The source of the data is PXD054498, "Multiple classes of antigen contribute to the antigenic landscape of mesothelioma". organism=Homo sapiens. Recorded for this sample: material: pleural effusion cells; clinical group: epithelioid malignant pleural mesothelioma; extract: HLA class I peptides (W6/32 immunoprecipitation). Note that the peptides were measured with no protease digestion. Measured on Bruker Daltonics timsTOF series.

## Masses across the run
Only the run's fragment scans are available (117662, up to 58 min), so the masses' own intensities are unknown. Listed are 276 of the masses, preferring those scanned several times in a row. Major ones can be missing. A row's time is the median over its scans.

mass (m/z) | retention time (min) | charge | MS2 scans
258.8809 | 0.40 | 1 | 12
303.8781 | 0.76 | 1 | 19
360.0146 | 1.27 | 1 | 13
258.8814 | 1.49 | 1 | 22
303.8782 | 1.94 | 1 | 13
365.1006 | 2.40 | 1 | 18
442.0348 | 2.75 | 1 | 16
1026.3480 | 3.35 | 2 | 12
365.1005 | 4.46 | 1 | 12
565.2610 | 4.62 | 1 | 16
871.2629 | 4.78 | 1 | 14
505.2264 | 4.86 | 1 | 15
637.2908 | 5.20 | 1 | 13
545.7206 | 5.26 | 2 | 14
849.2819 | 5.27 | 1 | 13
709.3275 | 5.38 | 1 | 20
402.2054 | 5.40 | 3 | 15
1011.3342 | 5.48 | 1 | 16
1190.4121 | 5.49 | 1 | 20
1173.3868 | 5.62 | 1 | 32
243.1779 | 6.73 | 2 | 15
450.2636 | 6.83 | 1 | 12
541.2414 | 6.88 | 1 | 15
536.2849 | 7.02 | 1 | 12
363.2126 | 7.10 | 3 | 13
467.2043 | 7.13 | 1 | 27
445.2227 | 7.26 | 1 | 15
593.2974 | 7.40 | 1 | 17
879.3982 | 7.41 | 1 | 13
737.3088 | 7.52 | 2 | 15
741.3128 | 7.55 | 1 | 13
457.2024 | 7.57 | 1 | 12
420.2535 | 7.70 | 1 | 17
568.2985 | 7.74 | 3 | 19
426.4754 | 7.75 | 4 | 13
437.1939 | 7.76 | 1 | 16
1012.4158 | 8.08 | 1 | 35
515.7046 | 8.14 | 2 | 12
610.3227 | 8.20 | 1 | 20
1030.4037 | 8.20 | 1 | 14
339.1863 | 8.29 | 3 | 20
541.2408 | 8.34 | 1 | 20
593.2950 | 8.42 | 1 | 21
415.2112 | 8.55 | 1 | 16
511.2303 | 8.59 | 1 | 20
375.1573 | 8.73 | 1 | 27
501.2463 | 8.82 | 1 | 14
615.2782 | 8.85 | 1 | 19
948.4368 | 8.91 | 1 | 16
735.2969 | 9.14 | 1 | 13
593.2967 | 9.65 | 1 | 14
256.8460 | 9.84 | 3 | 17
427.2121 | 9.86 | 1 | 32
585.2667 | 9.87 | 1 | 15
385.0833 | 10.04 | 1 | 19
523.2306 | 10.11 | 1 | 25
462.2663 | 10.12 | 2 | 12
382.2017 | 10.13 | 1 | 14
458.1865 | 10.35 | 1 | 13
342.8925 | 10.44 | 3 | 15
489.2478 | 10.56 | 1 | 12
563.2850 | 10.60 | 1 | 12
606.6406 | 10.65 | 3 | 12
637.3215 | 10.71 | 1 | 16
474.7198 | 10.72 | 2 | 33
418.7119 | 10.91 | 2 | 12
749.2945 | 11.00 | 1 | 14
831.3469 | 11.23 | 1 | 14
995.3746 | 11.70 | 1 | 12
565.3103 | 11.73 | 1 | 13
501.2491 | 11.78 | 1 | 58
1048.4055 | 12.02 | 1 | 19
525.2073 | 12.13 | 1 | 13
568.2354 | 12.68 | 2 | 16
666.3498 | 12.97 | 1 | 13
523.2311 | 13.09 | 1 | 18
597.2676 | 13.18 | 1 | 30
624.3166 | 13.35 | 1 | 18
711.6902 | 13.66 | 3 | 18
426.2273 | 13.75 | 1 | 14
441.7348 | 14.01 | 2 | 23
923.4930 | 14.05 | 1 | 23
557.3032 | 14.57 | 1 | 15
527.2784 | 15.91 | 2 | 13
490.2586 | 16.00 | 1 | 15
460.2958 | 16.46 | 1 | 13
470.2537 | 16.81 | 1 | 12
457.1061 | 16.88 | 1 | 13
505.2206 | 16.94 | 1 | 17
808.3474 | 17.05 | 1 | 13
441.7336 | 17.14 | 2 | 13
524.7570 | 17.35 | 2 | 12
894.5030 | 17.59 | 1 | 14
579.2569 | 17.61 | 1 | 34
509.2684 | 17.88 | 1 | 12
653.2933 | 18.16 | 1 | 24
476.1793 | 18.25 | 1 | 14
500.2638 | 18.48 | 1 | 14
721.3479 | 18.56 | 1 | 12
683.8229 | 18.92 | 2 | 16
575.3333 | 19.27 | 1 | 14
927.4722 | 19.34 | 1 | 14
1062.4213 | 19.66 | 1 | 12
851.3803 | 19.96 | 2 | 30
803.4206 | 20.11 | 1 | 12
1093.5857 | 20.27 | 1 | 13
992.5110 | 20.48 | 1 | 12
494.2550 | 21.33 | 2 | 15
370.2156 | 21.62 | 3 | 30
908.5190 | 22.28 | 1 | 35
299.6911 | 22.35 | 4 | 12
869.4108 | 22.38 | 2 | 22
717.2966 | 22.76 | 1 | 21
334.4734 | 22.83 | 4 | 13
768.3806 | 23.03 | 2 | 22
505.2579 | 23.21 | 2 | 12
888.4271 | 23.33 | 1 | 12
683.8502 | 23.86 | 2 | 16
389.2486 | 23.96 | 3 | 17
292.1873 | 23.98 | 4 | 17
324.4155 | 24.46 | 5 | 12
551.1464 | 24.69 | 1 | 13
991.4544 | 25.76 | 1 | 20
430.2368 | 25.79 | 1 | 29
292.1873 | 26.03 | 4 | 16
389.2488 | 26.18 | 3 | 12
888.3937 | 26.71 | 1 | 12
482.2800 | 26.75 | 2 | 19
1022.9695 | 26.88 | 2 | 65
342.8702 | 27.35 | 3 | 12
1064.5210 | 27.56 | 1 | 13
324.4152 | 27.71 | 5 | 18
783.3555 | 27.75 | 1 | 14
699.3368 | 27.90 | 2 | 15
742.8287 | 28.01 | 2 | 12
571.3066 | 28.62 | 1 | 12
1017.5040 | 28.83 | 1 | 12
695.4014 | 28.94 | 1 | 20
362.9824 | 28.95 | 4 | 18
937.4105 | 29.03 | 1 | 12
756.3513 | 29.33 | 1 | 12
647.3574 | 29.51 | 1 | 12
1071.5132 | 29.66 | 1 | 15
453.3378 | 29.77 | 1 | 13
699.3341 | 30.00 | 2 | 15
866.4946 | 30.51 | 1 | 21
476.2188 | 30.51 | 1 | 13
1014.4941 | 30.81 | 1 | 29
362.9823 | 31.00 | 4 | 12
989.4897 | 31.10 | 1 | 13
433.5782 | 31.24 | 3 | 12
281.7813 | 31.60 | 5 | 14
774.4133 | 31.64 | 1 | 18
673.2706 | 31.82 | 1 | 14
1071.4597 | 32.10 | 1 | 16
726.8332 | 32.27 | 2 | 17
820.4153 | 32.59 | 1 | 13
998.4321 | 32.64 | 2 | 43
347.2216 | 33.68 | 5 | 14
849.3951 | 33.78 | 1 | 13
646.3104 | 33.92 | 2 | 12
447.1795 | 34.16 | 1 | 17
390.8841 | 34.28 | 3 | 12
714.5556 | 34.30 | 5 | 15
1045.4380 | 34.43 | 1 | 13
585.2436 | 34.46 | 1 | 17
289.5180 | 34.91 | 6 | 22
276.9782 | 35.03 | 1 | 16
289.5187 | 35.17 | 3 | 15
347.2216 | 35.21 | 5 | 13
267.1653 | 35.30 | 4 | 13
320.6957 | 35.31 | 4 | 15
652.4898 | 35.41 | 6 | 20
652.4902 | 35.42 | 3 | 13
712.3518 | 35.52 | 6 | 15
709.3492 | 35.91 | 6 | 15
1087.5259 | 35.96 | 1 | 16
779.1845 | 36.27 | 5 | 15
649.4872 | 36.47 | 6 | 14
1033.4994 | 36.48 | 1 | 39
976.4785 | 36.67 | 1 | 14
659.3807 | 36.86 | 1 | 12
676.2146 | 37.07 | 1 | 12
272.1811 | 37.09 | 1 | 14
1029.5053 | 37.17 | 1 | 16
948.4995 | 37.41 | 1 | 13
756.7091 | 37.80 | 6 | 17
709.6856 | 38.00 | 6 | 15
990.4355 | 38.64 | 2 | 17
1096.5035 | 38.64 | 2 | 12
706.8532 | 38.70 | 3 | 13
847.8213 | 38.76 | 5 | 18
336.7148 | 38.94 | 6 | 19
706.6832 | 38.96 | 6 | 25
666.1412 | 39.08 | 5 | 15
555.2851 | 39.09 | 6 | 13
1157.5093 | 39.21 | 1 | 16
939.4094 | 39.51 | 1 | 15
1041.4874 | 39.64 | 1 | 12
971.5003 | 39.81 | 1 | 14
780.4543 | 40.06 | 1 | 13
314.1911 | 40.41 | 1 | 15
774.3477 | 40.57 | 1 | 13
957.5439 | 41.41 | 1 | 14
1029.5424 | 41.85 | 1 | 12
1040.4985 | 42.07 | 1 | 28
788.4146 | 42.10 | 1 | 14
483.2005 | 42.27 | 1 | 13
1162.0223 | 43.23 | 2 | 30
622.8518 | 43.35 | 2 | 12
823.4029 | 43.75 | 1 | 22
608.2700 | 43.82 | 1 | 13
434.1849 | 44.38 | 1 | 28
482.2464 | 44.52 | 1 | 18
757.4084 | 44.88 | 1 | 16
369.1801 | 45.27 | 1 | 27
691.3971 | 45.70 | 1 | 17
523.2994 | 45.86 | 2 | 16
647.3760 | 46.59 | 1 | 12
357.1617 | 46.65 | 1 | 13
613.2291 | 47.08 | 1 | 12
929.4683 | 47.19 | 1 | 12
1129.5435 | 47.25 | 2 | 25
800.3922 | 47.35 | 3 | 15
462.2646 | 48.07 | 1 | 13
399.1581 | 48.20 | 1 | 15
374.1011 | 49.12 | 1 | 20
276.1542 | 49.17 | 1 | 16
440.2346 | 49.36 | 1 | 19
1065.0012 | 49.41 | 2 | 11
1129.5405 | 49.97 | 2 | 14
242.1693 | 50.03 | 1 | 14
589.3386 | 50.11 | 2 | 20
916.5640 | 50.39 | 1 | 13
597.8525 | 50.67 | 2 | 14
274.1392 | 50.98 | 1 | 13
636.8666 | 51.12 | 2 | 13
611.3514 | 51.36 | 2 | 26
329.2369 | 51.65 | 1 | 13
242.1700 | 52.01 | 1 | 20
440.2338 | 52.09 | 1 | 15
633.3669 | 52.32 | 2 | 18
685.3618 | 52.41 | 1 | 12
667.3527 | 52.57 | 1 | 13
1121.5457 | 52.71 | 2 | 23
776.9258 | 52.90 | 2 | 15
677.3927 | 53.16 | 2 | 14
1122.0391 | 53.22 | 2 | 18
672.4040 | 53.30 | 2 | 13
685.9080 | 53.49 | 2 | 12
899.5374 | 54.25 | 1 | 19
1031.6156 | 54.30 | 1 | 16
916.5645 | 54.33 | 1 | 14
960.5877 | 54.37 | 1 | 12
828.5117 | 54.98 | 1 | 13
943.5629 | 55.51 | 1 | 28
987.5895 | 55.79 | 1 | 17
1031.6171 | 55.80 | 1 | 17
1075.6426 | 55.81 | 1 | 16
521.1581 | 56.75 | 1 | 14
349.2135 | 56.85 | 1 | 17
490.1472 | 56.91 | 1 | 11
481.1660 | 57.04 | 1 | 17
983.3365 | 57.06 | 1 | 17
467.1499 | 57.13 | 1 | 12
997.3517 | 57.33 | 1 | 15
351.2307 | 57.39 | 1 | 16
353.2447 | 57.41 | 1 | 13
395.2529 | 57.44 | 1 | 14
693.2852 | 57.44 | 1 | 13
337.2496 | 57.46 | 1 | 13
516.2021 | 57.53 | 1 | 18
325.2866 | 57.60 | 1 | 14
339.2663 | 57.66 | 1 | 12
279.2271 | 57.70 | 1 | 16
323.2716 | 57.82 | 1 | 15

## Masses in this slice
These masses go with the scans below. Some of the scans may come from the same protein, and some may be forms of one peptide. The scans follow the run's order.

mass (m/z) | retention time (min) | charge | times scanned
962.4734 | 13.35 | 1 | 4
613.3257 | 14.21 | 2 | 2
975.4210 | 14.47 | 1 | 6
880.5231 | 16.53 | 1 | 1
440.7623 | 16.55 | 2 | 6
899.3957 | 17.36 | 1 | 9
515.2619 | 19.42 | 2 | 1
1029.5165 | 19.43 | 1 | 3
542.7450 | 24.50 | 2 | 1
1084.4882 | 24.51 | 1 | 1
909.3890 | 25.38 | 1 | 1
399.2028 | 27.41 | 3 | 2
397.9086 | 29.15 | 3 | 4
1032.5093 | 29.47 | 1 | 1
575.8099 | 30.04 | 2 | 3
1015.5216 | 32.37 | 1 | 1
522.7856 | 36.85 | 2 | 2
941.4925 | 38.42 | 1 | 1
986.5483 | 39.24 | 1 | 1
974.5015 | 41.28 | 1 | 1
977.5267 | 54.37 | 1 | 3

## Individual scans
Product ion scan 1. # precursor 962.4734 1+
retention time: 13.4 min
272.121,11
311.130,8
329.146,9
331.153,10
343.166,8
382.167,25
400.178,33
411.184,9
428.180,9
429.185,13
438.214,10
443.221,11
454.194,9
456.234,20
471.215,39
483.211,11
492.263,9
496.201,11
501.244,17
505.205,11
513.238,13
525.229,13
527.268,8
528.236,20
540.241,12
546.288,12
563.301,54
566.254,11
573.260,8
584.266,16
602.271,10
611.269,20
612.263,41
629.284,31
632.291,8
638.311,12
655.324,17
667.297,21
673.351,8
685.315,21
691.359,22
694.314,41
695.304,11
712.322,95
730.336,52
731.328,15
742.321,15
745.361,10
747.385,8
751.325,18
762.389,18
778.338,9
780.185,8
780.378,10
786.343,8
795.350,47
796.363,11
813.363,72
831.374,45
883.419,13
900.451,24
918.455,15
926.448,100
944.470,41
Peaks accounted for: b3 272.121 | internal EAQ-H2O 311.130 | internal EAQ 329.146 | internal AGTT 331.153 | b4 400.178 | a5 443.221 | b5-NH3 454.194 | b5 471.215 | y5 492.263 | b6 528.236 | y6 563.301 | b7-H2O 611.269 | b7-NH3 612.263 | b7 629.284 | y7-H2O 673.351 | y7 691.359 | b8-H2O 712.322 | b8 730.336 | b8 isotope 731.328 | y8-NH3 745.361 | y8 762.389 | b9-H2O 813.363 | b9 831.374 | p-H2O 944.470
Sequences that fit:
  AEAQAGTTTL - secure
Protein: Host cell factor 1 (HCFC1, P51610)

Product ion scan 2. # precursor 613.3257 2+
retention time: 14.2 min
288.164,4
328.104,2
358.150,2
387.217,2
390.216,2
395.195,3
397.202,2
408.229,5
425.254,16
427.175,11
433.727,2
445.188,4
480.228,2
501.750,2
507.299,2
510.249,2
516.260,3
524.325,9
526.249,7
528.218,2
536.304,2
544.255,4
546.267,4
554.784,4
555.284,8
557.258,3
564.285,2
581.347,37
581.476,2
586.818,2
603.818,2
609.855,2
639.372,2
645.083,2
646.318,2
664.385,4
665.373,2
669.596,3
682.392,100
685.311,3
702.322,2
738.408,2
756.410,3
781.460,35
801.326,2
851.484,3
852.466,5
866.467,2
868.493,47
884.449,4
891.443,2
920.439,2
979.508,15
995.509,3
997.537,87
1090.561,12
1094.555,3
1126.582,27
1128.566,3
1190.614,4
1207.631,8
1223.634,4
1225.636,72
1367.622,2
Peaks accounted for: internal TGVH 395.195 | y3-NH3 408.229 | y3 425.254 | b4-H2O 427.175 | b4 445.188 | y4-NH3 507.299 | a5 516.260 | y4 524.325 | b5-H2O 526.249 | b5 544.255 | y10-H2O 2+ 554.784 | y10-NH3 2+ 555.284 | y5 581.347 | y6-H2O 664.385 | y6-NH3 665.373 | y6 682.392 | b7 702.322 | y7 781.460 | y8 868.493 | b9-H2O 920.439 | y9 997.537 | b10 1094.555 | y10 1126.582 | p 1225.636
Sequences that fit:
  VEESVTGVHRL - secure
Protein: S-adenosylhomocysteine hydrolase-like protein 1 (AHCYL1, O43865) (or a close relative)

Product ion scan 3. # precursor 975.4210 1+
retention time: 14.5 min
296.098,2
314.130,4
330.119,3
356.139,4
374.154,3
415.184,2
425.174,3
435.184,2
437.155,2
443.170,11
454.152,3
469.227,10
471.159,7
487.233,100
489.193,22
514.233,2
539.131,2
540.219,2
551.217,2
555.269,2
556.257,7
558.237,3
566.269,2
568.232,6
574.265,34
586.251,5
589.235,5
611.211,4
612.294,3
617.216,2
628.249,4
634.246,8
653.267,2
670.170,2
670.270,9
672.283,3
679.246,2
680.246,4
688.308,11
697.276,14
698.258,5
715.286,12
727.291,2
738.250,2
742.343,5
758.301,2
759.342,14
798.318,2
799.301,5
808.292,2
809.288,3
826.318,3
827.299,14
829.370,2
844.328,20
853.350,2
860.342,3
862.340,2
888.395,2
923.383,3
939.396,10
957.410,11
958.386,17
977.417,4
Peaks accounted for: internal SPE 314.130 | internal PEE 356.139 | internal SPEE 443.170 | y4-H2O 469.227 | y4 487.233 | b5 489.193 | y5-H2O 556.257 | b6-H2O 568.232 | y5 574.265 | b6 586.251 | y6 688.308 | b7-H2O 697.276 | b7-NH3 698.258 | b7 715.286 | y7-NH3 742.343 | y7 759.342 | b8-H2O 826.318 | b8-NH3 827.299 | b8 844.328 | y8 888.395 | p-H2O 957.410 | p-NH3 958.386
Sequences that fit:
  SEANSPEEL - secure
Protein: Cordon-bleu protein-like 1 (COBLL1, Q53SF7)

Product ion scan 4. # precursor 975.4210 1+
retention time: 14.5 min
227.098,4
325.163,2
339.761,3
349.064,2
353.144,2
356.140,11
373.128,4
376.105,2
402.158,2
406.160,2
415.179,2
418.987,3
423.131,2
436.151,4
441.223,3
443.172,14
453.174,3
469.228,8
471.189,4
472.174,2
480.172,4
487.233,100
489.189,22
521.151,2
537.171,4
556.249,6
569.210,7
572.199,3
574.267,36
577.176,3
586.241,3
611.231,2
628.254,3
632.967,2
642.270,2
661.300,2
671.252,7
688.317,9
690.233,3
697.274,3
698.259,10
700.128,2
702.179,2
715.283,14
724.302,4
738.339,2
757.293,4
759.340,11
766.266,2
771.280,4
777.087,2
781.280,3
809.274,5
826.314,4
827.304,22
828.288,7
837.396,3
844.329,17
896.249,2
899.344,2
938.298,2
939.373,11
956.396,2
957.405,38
Same precursor as scan 3 and at about the same time. Recurring here: that scan's b5, b6, b7, b8, y4, y5 and y7.
Peaks accounted for: internal PE 227.098 | internal PEE 356.140 | b4 402.158 | internal SPEE 443.172 | y4-H2O 469.228 | y4 487.233 | b5 489.189 | b6-NH3 569.210 | y5 574.267 | b6 586.241 | b7-H2O 697.274 | b7-NH3 698.259 | b7 715.283 | y7 759.340 | b8-H2O 826.314 | b8-NH3 827.304 | b8 844.329 | p-H2O 957.405
Sequences that fit:
  SEANSPEEL - secure
Protein: Cordon-bleu protein-like 1 (COBLL1, Q53SF7)

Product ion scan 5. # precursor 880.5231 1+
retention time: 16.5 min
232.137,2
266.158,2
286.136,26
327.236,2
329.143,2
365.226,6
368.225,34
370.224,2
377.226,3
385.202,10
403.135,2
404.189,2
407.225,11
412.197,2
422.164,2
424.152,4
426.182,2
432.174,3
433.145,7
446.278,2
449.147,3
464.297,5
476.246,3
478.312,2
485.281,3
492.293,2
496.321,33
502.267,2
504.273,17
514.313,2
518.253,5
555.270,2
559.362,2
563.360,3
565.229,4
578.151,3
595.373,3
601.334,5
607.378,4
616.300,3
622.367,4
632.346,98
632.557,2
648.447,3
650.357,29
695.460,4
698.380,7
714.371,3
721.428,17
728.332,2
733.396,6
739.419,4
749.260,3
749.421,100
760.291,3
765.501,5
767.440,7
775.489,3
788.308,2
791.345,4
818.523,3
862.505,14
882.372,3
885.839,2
Peaks accounted for: internal KH 266.158 | b3 286.136 | internal VVK 327.236 | internal VKH 365.226 | y3 368.225 | b4 385.202 | internal VVKH 464.297 | y4-H2O 478.312 | y4 496.321 | y5 595.373 | a6 622.367 | b6-H2O 632.346 | b6 650.357 | a7 721.428 | b7 749.421 | y7 765.501 | p-H2O 862.505
Sequences that fit:
  DAVVKHVL - secure
Protein: Coatomer subunit alpha (COPA, P53621)

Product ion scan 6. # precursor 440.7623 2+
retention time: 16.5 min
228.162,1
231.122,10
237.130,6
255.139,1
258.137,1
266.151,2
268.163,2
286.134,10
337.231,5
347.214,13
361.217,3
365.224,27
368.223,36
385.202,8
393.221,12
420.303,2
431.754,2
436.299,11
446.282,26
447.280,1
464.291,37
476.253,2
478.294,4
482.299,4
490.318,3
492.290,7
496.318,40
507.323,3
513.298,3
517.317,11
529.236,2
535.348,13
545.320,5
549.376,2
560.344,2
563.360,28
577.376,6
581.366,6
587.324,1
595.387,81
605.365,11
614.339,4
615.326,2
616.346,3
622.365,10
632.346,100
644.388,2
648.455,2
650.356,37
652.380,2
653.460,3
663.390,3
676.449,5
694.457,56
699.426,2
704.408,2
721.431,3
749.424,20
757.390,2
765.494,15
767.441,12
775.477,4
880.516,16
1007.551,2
Same neutral mass as scan 5, at another charge and at about the same time. Recurring here: scan 5's b3, b4, b6, b7, y3, y4, y5 and y7.
Peaks accounted for: internal HV 237.130 | a3 258.137 | b3 286.134 | internal VKH 365.224 | y3 368.223 | b4 385.202 | p-H2O 2+ 431.754 | internal VVKH 464.291 | y4 496.318 | b5 513.298 | y5 595.387 | a6 622.365 | b6-H2O 632.346 | b6 650.356 | y6 694.457 | a7 721.431 | b7 749.424 | y7 765.494 | p 880.516
Sequences that fit:
  DAVVKHVL - secure
Protein: Coatomer subunit alpha (COPA, P53621)

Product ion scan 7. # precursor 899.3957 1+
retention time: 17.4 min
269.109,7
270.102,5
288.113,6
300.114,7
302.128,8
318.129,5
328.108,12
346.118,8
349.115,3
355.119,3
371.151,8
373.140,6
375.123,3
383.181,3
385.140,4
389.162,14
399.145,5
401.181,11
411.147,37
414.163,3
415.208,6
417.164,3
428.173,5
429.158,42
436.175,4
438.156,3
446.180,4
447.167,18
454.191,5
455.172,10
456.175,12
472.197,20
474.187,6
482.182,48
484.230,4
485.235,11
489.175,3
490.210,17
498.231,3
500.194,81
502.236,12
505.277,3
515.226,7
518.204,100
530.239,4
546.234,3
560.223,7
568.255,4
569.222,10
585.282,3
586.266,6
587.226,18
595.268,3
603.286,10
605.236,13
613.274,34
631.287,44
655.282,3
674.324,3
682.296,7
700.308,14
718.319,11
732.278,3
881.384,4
Peaks accounted for: y2 269.109 | internal DTA-H2O 270.102 | internal DTA 288.113 | a3 318.129 | b3 346.118 | internal TDTA 389.162 | b4-H2O 429.158 | b4 447.167 | a5 490.210 | b5-H2O 500.194 | b5 518.204 | a6 603.286 | b6-H2O 613.274 | b6 631.287 | b7-H2O 700.308 | b7 718.319 | p-H2O 881.384
Sequences that fit:
  ETDTAISY - probable
Protein: Cordon-bleu protein-like 1 (COBLL1, Q53SF7)

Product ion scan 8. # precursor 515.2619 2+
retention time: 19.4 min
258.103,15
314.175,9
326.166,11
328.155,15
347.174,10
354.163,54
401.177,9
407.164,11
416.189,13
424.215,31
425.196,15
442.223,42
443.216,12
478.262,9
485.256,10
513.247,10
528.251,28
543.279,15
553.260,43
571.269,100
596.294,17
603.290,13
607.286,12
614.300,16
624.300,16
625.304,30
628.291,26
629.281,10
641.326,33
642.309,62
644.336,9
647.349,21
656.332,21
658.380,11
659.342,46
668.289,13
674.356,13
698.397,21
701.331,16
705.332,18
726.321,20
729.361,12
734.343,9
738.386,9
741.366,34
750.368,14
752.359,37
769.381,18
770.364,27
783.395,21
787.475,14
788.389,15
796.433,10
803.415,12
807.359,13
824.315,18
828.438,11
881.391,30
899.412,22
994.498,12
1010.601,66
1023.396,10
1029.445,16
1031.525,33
Peaks accounted for: b2 258.103 | internal EIA 314.175 | internal AQQ 328.155 | b3-NH3 354.163 | b4-H2O 424.215 | b4-NH3 425.196 | b4 442.223 | internal EIAE 443.216 | a5 543.279 | b5-H2O 553.260 | b5 571.269 | b6-H2O 624.300 | b6-NH3 625.304 | y6-H2O 641.326 | b6 642.309 | y6 659.342 | b7-H2O 752.359 | b7 770.364 | b8-NH3 881.391
Sequences that fit:
  QEIAEAQQL - secure
Protein: Coatomer subunit alpha (COPA, P53621)

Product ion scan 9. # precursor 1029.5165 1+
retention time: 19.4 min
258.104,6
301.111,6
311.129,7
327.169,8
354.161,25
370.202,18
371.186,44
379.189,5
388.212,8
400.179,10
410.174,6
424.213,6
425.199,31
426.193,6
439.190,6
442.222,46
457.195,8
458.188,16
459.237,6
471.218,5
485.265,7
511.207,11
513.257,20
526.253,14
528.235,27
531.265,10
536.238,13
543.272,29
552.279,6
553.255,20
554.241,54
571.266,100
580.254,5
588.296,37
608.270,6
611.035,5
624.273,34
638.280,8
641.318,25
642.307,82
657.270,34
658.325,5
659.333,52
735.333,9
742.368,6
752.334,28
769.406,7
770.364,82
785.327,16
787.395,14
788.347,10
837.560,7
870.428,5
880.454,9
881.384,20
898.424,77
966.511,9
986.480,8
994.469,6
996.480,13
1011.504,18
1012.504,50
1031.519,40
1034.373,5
Same neutral mass as scan 8, in a different charge state and at about the same time. Recurring here: scan 8's b2, b4, b5, b6, b7 and y6.
Peaks accounted for: b2 258.104 | y3-H2O 370.202 | b3 371.186 | y3 388.212 | internal AEAQ 400.179 | b4-H2O 424.213 | b4-NH3 425.199 | b4 442.222 | internal EAQQ 457.195 | a5 543.272 | b5-H2O 553.255 | b5-NH3 554.241 | b5 571.266 | y5 588.296 | y6-H2O 641.318 | b6 642.307 | y6 659.333 | a7 742.368 | b7-H2O 752.334 | b7 770.364 | a8 870.428 | b8-NH3 881.384 | b8 898.424 | p-H2O 1011.504 | p-NH3 1012.504
Sequences that fit:
  QEIAEAQQL - secure
Protein: Coatomer subunit alpha (COPA, P53621)

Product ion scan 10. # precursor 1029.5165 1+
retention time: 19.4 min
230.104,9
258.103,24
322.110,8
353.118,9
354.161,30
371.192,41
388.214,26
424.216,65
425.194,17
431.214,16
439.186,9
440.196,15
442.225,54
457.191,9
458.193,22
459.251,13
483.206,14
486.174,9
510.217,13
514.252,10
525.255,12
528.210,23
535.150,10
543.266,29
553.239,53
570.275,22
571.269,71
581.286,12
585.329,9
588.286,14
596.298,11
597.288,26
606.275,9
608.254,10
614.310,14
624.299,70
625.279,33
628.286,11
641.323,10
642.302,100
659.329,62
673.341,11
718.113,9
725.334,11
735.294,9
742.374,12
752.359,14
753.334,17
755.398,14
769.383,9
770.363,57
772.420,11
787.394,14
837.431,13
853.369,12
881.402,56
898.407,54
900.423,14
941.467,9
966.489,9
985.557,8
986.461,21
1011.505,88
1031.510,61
The same precursor as scan 9 and at about the same time. The peaks in common include that scan's b4, b5, b6, b7, b8, y3, y5 and y6.
Peaks accounted for: a2 230.104 | b2 258.103 | b3 371.192 | y3 388.214 | b4-H2O 424.216 | b4-NH3 425.194 | b4 442.225 | y4 459.251 | a5 543.266 | b5-H2O 553.239 | y5-H2O 570.275 | b5 571.269 | y5 588.286 | a6 614.310 | b6-H2O 624.299 | b6-NH3 625.279 | y6-H2O 641.323 | b6 642.302 | y6 659.329 | a7 742.374 | b7-H2O 752.359 | b7-NH3 753.334 | y7-NH3 755.398 | b7 770.363 | y7 772.420 | b8-NH3 881.402 | b8 898.407 | p-H2O 1011.505
Sequences that fit:
  QEIAEAQQL - secure
Protein: Coatomer subunit alpha (COPA, P53621)

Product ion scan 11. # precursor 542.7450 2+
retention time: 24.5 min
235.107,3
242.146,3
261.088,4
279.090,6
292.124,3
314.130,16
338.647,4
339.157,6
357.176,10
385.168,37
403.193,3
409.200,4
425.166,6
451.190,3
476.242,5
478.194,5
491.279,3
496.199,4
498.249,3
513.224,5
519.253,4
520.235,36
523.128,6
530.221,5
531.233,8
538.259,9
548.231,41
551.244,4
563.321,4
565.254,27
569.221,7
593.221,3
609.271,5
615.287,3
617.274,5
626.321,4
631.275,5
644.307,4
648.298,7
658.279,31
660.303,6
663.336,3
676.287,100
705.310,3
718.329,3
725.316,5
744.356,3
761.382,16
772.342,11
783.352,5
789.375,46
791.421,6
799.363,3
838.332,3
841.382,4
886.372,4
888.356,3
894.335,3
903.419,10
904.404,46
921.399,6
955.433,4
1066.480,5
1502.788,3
Peaks accounted for: internal AY 235.107 | internal QL 242.146 | y2-NH3 279.090 | internal YQ 292.124 | b3 314.130 | a4 357.176 | b4 385.168 | y3 409.200 | internal AYQL 476.242 | internal DAYQ 478.194 | y4-H2O 519.253 | y4-NH3 520.235 | b5-H2O 530.221 | b5 548.231 | a6 648.298 | b6-H2O 658.279 | b6 676.287 | a7 761.382 | b7-NH3 772.342 | b7 789.375 | y7 886.372 | b8 903.419
Sequences that fit:
  PTDAYQLNY - secure
Protein: Coatomer subunit alpha (COPA, P53621)

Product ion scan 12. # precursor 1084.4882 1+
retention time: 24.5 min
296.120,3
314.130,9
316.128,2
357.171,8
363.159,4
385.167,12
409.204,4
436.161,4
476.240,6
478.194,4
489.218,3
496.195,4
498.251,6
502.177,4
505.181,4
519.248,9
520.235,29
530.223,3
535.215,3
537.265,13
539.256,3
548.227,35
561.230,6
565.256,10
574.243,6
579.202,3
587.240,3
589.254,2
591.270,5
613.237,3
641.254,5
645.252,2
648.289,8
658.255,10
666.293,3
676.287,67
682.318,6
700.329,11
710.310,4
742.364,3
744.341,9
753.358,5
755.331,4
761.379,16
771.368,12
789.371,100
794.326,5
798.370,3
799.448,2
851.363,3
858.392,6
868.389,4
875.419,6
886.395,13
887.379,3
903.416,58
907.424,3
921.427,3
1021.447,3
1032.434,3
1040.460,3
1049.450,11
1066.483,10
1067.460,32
Same neutral mass as scan 11, in a different charge state and at about the same time. Shared peaks include scan 11's b3, b4, b5, b6, b7, b8 and y3.
Peaks accounted for: y2 296.120 | b3 314.130 | a4 357.171 | internal AYQ 363.159 | b4 385.167 | y3 409.204 | internal AYQL 476.240 | internal DAYQ 478.194 | y4-H2O 519.248 | y4-NH3 520.235 | b5-H2O 530.223 | y4 537.265 | b5 548.227 | a6 648.289 | b6 676.287 | y5 700.329 | a7 761.379 | y6 771.368 | b7 789.371 | y7-H2O 868.389 | a8 875.419 | y7 886.395 | b8 903.416 | p-H2O 1066.483 | p-NH3 1067.460
Sequences that fit:
  PTDAYQLNY - secure
Protein: Coatomer subunit alpha (COPA, P53621)

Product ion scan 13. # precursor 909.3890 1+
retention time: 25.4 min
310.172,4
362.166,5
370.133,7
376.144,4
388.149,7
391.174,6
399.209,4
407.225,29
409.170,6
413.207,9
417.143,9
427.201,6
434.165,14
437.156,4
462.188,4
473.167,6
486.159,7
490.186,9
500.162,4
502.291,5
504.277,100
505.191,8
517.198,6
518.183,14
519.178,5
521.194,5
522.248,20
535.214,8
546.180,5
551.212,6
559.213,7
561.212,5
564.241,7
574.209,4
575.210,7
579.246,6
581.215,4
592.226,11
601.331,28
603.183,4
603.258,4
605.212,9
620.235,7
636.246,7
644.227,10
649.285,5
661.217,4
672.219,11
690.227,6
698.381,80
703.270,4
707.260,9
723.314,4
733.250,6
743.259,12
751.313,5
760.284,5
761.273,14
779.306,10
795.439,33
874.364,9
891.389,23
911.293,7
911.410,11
Peaks accounted for: b4-H2O 370.133 | b4 388.149 | internal NFGD 434.165 | b5-H2O 517.198 | b5-NH3 518.183 | b5-NH3 isotope 519.178 | y5 522.248 | b5 535.214 | a6 564.241 | b6-H2O 574.209 | b6-NH3 575.210 | b6 592.226 | b7-NH3 690.227 | b7 707.260 | y7 723.314 | b8-H2O 760.284 | b8-NH3 761.273 | p-H2O 891.389
Sequences that fit:
  GESNFGDAL - secure
Protein: Endophilin-A2 (SH3GL1, Q99961)

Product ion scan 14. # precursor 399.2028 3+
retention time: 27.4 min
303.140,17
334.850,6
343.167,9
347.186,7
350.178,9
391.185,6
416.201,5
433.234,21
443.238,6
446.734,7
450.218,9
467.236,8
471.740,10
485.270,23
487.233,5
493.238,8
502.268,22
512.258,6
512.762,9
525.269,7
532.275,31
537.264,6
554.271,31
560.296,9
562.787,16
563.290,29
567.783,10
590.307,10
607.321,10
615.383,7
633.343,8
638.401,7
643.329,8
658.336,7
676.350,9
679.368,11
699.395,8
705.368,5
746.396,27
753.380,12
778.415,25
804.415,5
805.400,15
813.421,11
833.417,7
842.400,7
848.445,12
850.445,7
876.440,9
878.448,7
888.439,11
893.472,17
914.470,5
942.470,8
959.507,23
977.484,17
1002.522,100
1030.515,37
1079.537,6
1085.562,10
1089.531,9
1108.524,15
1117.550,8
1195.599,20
Peaks accounted for: y2 303.140 | b4 443.238 | y6-NH3 2+ 446.734 | y3 450.218 | y7 2+ 512.258 | y8-NH3 2+ 554.271 | y8 2+ 562.787 | b5 590.307 | b6 746.396 | y5 753.380 | b7-NH3 876.440 | b7 893.472 | a8 1002.522 | b8 1030.515 | p 1195.599
Sequences that fit:
  ATNRFRFHF - secure
Protein: NAD-dependent protein deacylase sirtuin-5, mitochondrial (SIRT5, Q9NXA8)

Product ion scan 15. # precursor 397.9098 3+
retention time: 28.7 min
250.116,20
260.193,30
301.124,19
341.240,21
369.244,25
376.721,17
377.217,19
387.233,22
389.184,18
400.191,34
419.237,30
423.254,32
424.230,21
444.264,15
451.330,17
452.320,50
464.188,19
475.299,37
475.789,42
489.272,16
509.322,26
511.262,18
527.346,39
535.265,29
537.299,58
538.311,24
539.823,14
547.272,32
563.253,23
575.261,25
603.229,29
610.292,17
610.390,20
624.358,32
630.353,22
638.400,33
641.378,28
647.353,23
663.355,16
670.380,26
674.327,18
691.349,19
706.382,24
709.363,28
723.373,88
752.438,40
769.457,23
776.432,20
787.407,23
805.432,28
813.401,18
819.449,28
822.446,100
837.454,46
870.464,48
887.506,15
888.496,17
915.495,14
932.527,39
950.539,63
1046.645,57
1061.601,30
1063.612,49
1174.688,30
Peaks accounted for: y2 260.193 | internal WN 301.124 | b6-NH3 2+ 376.721 | internal VWN 400.191 | y3 423.254 | b4-H2O 451.330 | b4-NH3 452.320 | internal WNY 464.188 | y4 537.299 | y4 isotope 538.311 | internal VWNY 563.253 | b5-NH3 638.400 | y5 723.373 | b6-NH3 752.438 | b6 769.457 | y6-NH3 805.432 | y6 822.446 | b7-NH3 915.495 | b7 932.527 | y7 950.539 | y8 1063.612
Sequences that fit:
  KIKVWNYKL - secure
Protein: Coatomer subunit alpha (COPA, P53621)

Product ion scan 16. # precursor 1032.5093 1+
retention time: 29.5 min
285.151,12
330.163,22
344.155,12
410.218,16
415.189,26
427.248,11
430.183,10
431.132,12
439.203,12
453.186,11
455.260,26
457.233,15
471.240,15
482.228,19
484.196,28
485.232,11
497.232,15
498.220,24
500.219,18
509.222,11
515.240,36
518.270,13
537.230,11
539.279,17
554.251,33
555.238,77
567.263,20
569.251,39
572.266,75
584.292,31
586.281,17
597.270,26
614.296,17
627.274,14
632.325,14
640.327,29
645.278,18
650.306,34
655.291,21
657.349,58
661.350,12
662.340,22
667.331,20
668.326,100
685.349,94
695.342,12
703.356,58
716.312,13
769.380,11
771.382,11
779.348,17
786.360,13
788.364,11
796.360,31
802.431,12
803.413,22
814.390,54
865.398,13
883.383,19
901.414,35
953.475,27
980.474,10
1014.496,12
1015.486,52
Peaks accounted for: internal VAN 285.151 | b3 330.163 | b5-H2O 497.232 | b5-NH3 498.220 | b5 515.240 | y5 518.270 | b6-H2O 554.251 | b6-NH3 555.238 | b6 572.266 | y6-H2O 614.296 | y6 632.325 | a7 657.349 | b7-H2O 667.331 | b7-NH3 668.326 | b7 685.349 | y7 703.356 | b8-H2O 796.360 | y8 802.431 | b8 814.390 | b9 901.414 | p-H2O 1014.496 | p-NH3 1015.486
Sequences that fit:
  TEVANGIESL - secure
Protein: Host cell factor 1 (HCFC1, P51610)

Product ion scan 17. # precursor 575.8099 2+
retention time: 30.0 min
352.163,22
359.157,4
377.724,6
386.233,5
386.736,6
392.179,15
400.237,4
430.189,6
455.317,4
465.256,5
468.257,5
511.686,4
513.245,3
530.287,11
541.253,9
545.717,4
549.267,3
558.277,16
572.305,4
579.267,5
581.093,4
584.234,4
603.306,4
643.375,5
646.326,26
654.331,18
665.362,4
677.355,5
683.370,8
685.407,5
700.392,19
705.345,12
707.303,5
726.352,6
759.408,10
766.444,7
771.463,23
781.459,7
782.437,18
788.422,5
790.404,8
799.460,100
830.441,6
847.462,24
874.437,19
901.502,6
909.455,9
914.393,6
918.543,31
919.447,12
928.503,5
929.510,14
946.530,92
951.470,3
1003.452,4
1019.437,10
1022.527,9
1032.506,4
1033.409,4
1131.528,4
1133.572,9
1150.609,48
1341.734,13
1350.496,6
Peaks accounted for: y2 352.163 | b7 2+ 400.237 | internal TDNV 430.189 | b8-NH3 2+ 465.256 | b6-NH3 683.370 | b6 700.392 | a7 771.463 | b7-H2O 781.459 | b7-NH3 782.437 | b7 799.460 | y7 909.455 | a8 918.543 | b8-H2O 928.503 | b8-NH3 929.510 | b8 946.530 | y8 1022.527 | p 1150.609
Sequences that fit:
  KLKTDNVFW - secure
Protein: Disabled homolog 2-interacting protein (DAB2IP, Q5VWQ8)

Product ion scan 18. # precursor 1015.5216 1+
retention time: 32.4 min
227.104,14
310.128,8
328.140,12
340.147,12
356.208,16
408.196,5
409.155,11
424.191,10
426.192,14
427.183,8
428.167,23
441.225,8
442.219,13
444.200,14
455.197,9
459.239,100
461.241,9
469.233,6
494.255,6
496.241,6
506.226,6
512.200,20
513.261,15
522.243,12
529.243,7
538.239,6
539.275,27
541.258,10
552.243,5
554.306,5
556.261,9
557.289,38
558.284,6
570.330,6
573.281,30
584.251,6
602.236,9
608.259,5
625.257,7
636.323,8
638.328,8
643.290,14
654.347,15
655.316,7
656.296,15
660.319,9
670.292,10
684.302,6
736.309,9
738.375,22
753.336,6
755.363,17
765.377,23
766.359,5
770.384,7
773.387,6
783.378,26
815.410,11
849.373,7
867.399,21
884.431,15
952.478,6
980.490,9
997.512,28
Peaks accounted for: internal PE 227.104 | b3 356.208 | internal SNPE 428.167 | y4-H2O 441.225 | internal EISN 444.200 | y4 459.239 | b5-H2O 539.275 | y5-NH3 556.261 | b5 557.289 | b5 isotope 558.284 | y5 573.281 | b6-H2O 636.323 | y6-NH3 643.290 | b6 654.347 | y6 660.319 | y7-H2O 755.363 | b7-H2O 765.377 | b7-NH3 766.359 | y7 773.387 | b7 783.378 | b8-NH3 867.399 | b8 884.431 | p-H2O 997.512
Sequences that fit:
  LEISNPETL - favoured
  GGESLLPETL - outside chance
Protein: Disabled homolog 2-interacting protein (DAB2IP, Q5VWQ8), if the peptide is right

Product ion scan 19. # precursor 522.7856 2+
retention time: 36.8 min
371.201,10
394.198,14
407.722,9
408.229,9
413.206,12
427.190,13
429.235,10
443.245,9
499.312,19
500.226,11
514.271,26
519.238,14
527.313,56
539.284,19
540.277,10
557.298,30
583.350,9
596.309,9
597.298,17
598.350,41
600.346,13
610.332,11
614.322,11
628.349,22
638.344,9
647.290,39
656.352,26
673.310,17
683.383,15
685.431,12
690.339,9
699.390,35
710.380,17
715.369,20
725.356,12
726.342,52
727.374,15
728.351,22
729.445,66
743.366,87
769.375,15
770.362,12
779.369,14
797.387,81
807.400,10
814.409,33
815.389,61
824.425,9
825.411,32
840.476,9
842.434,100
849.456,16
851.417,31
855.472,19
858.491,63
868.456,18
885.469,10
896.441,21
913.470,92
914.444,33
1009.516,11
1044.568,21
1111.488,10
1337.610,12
Peaks accounted for: b7-NH3 2+ 413.206 | b3-NH3 427.190 | p-NH3 2+ 514.271 | b4-NH3 540.277 | b4 557.298 | b5-H2O 596.309 | b5-NH3 597.298 | b5 614.322 | a6 715.369 | b6-H2O 725.356 | b6-NH3 726.342 | y7 729.445 | b6 743.366 | b7-H2O 824.425 | b7-NH3 825.411 | y8-H2O 840.476 | b7 842.434 | y8 858.491 | a8 885.469 | b8-NH3 896.441 | b8 913.470 | p 1044.568
Sequences that fit:
  WEKLGEVAL - secure
Protein: Coatomer subunit alpha (COPA, P53621)

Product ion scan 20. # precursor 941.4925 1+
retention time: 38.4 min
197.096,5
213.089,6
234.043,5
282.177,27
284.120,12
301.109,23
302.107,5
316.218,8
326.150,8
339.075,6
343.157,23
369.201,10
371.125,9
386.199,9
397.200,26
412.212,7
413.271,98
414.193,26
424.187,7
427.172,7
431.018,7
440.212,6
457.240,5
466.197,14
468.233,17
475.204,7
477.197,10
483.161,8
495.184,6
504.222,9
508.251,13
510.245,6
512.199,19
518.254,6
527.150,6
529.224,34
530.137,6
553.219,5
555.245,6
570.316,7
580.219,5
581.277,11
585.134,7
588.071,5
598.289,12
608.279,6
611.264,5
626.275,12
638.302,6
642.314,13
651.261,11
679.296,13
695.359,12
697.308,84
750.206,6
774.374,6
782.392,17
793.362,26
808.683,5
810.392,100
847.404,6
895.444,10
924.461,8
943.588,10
Peaks accounted for: internal DP 213.089 | internal PAI 282.177 | internal DPA 284.120 | b3 301.109 | b3 isotope 302.107 | y3 316.218 | internal NLD 343.157 | a4 386.199 | internal LDPA 397.200 | y4 413.271 | b4 414.193 | internal NLDP 440.212 | b5-NH3 512.199 | b5 529.224 | b6 626.275 | b7-H2O 679.296 | b7 697.308 | a8 782.392 | b8-NH3 793.362 | b8 810.392 | p-NH3 924.461
Sequences that fit:
  GENLDPAIL - secure
Protein: NAD-dependent protein deacylase sirtuin-5, mitochondrial (SIRT5, Q9NXA8)

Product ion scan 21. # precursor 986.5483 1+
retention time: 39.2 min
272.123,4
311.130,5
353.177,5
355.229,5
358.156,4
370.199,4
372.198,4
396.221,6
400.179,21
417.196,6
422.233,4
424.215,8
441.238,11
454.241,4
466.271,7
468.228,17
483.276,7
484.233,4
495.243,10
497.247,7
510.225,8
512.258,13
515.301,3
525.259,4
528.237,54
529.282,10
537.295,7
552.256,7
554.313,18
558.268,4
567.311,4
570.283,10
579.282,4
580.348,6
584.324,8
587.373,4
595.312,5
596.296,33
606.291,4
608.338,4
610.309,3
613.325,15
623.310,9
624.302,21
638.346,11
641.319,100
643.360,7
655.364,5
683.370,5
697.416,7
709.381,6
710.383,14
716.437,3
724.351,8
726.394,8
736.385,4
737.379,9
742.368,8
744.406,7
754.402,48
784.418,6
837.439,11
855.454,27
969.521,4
Peaks accounted for: b3 272.123 | internal QLI 355.229 | b4 400.179 | internal AQQL 441.238 | b5-H2O 510.225 | b5 528.237 | y5 587.373 | a6 613.325 | b6-H2O 623.310 | b6-NH3 624.302 | b6 641.319 | y6-H2O 697.416 | b7-H2O 736.385 | b7-NH3 737.379 | b7 754.402 | b8-H2O 837.439 | b8 855.454 | p-NH3 969.521
Sequences that fit:
  AEAQQLITI - secure
Protein: Coatomer subunit alpha (COPA, P53621)

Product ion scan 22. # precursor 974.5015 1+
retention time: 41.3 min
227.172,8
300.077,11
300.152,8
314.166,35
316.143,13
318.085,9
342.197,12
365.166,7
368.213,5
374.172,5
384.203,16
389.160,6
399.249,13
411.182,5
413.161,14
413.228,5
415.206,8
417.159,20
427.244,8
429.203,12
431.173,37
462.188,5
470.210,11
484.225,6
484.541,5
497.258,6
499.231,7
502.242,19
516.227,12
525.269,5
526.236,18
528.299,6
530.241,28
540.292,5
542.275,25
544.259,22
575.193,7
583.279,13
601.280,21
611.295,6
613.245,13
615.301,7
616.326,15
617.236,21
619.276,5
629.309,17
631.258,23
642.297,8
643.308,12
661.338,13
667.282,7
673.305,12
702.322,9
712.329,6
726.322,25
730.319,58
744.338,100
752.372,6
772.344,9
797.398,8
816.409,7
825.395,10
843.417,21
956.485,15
Peaks accounted for: internal DSD-H2O 300.077 | b3 314.166 | internal LDS 316.143 | internal DSD 318.085 | internal ILD 342.197 | y4-H2O 415.206 | internal DSDV 417.159 | b4 427.244 | internal LDSD 431.173 | y5-H2O 530.241 | b5 542.275 | b6-H2O 611.295 | b6 629.309 | y6-H2O 643.308 | y6 661.338 | b7-H2O 726.322 | b7 744.338 | b8-H2O 825.395 | b8 843.417 | p-H2O 956.485
Sequences that fit:
  AEILDSDVL - probable
Protein: Transportin-1 (TNPO1, Q92973)

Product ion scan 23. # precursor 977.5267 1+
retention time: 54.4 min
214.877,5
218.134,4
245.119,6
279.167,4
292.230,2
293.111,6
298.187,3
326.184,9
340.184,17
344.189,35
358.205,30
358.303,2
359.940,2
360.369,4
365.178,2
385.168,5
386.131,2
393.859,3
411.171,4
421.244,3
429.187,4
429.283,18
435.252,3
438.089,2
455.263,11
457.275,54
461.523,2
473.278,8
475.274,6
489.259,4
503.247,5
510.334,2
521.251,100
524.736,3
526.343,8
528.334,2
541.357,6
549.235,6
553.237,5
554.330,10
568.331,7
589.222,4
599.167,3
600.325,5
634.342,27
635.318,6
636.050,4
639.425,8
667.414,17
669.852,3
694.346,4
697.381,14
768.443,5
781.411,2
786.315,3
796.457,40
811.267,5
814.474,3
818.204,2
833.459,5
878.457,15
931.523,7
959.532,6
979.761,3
Peaks accounted for: y2-H2O 293.111 | internal PLE 340.184 | b3 344.189 | internal PFL 358.205 | a4 429.283 | internal PFLP 455.263 | b4 457.275 | y4-H2O 503.247 | y4 521.251 | a5 526.343 | b5 554.330 | y5 634.342 | a6 639.425 | b6 667.414 | internal PFLPLE 697.381 | y6 781.411 | b7 796.457 | y7 878.457 | p-H2O 959.532
Sequences that fit:
  VPFLPLEY - secure
Protein: Torsin-1A (TOR1A, O14656)

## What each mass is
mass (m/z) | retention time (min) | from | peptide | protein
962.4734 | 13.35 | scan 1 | AEAQAGTTTL | HCFC1
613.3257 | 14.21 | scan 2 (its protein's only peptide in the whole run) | VEESVTGVHRL | AHCYL1 (or a close relative) (rests on one peptide)
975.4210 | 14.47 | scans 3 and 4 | SEANSPEEL | COBLL1
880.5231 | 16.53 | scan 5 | DAVVKHVL | COPA
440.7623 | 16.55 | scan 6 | DAVVKHVL | COPA
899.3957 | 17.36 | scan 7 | ETDTAISY | COBLL1
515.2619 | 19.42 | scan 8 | QEIAEAQQL | COPA
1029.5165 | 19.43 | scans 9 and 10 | QEIAEAQQL | COPA
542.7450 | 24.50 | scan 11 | PTDAYQLNY | COPA
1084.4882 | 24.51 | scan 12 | PTDAYQLNY | COPA
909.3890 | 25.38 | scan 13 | GESNFGDAL | SH3GL1
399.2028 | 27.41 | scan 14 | ATNRFRFHF | SIRT5
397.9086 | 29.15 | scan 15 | KIKVWNYKL | COPA
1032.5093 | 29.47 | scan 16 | TEVANGIESL | HCFC1
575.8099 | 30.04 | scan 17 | KLKTDNVFW | DAB2IP
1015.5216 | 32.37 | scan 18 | LEISNPETL (uncertain) | DAB2IP, if the peptide is right
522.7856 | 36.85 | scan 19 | WEKLGEVAL | COPA
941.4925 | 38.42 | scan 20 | GENLDPAIL | SIRT5
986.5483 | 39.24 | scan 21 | AEAQQLITI | COPA
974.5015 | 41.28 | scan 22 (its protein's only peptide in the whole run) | AEILDSDVL | TNPO1 (rests on one peptide)
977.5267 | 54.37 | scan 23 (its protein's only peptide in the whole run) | VPFLPLEY | TOR1A (rests on one peptide)

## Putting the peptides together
- Scans 1 and 16: 2 peptides of Host cell factor 1 (HCFC1, P51610). These scans cover residues 1593-1602 and 1782-1791 of its 2035 residues.
- Scans 3, 4 and 7: 2 peptides of Cordon-bleu protein-like 1 (COBLL1, Q53SF7). These scans cover residues 397-405 and 569-576 of its 1128 residues.
- Scans 5, 6, 8, 9, 10, 11, 12, 15, 19 and 21: 6 peptides of Coatomer subunit alpha (COPA, P53621). These scans cover residues 74-82, 194-201, 674-682, 1045-1056 and 1152-1160 of its 1224 residues.
- Scans 14 and 20: 2 peptides of NAD-dependent protein deacylase sirtuin-5, mitochondrial (SIRT5, Q9NXA8). These scans cover residues 224-232 and 281-289 of its 310 residues.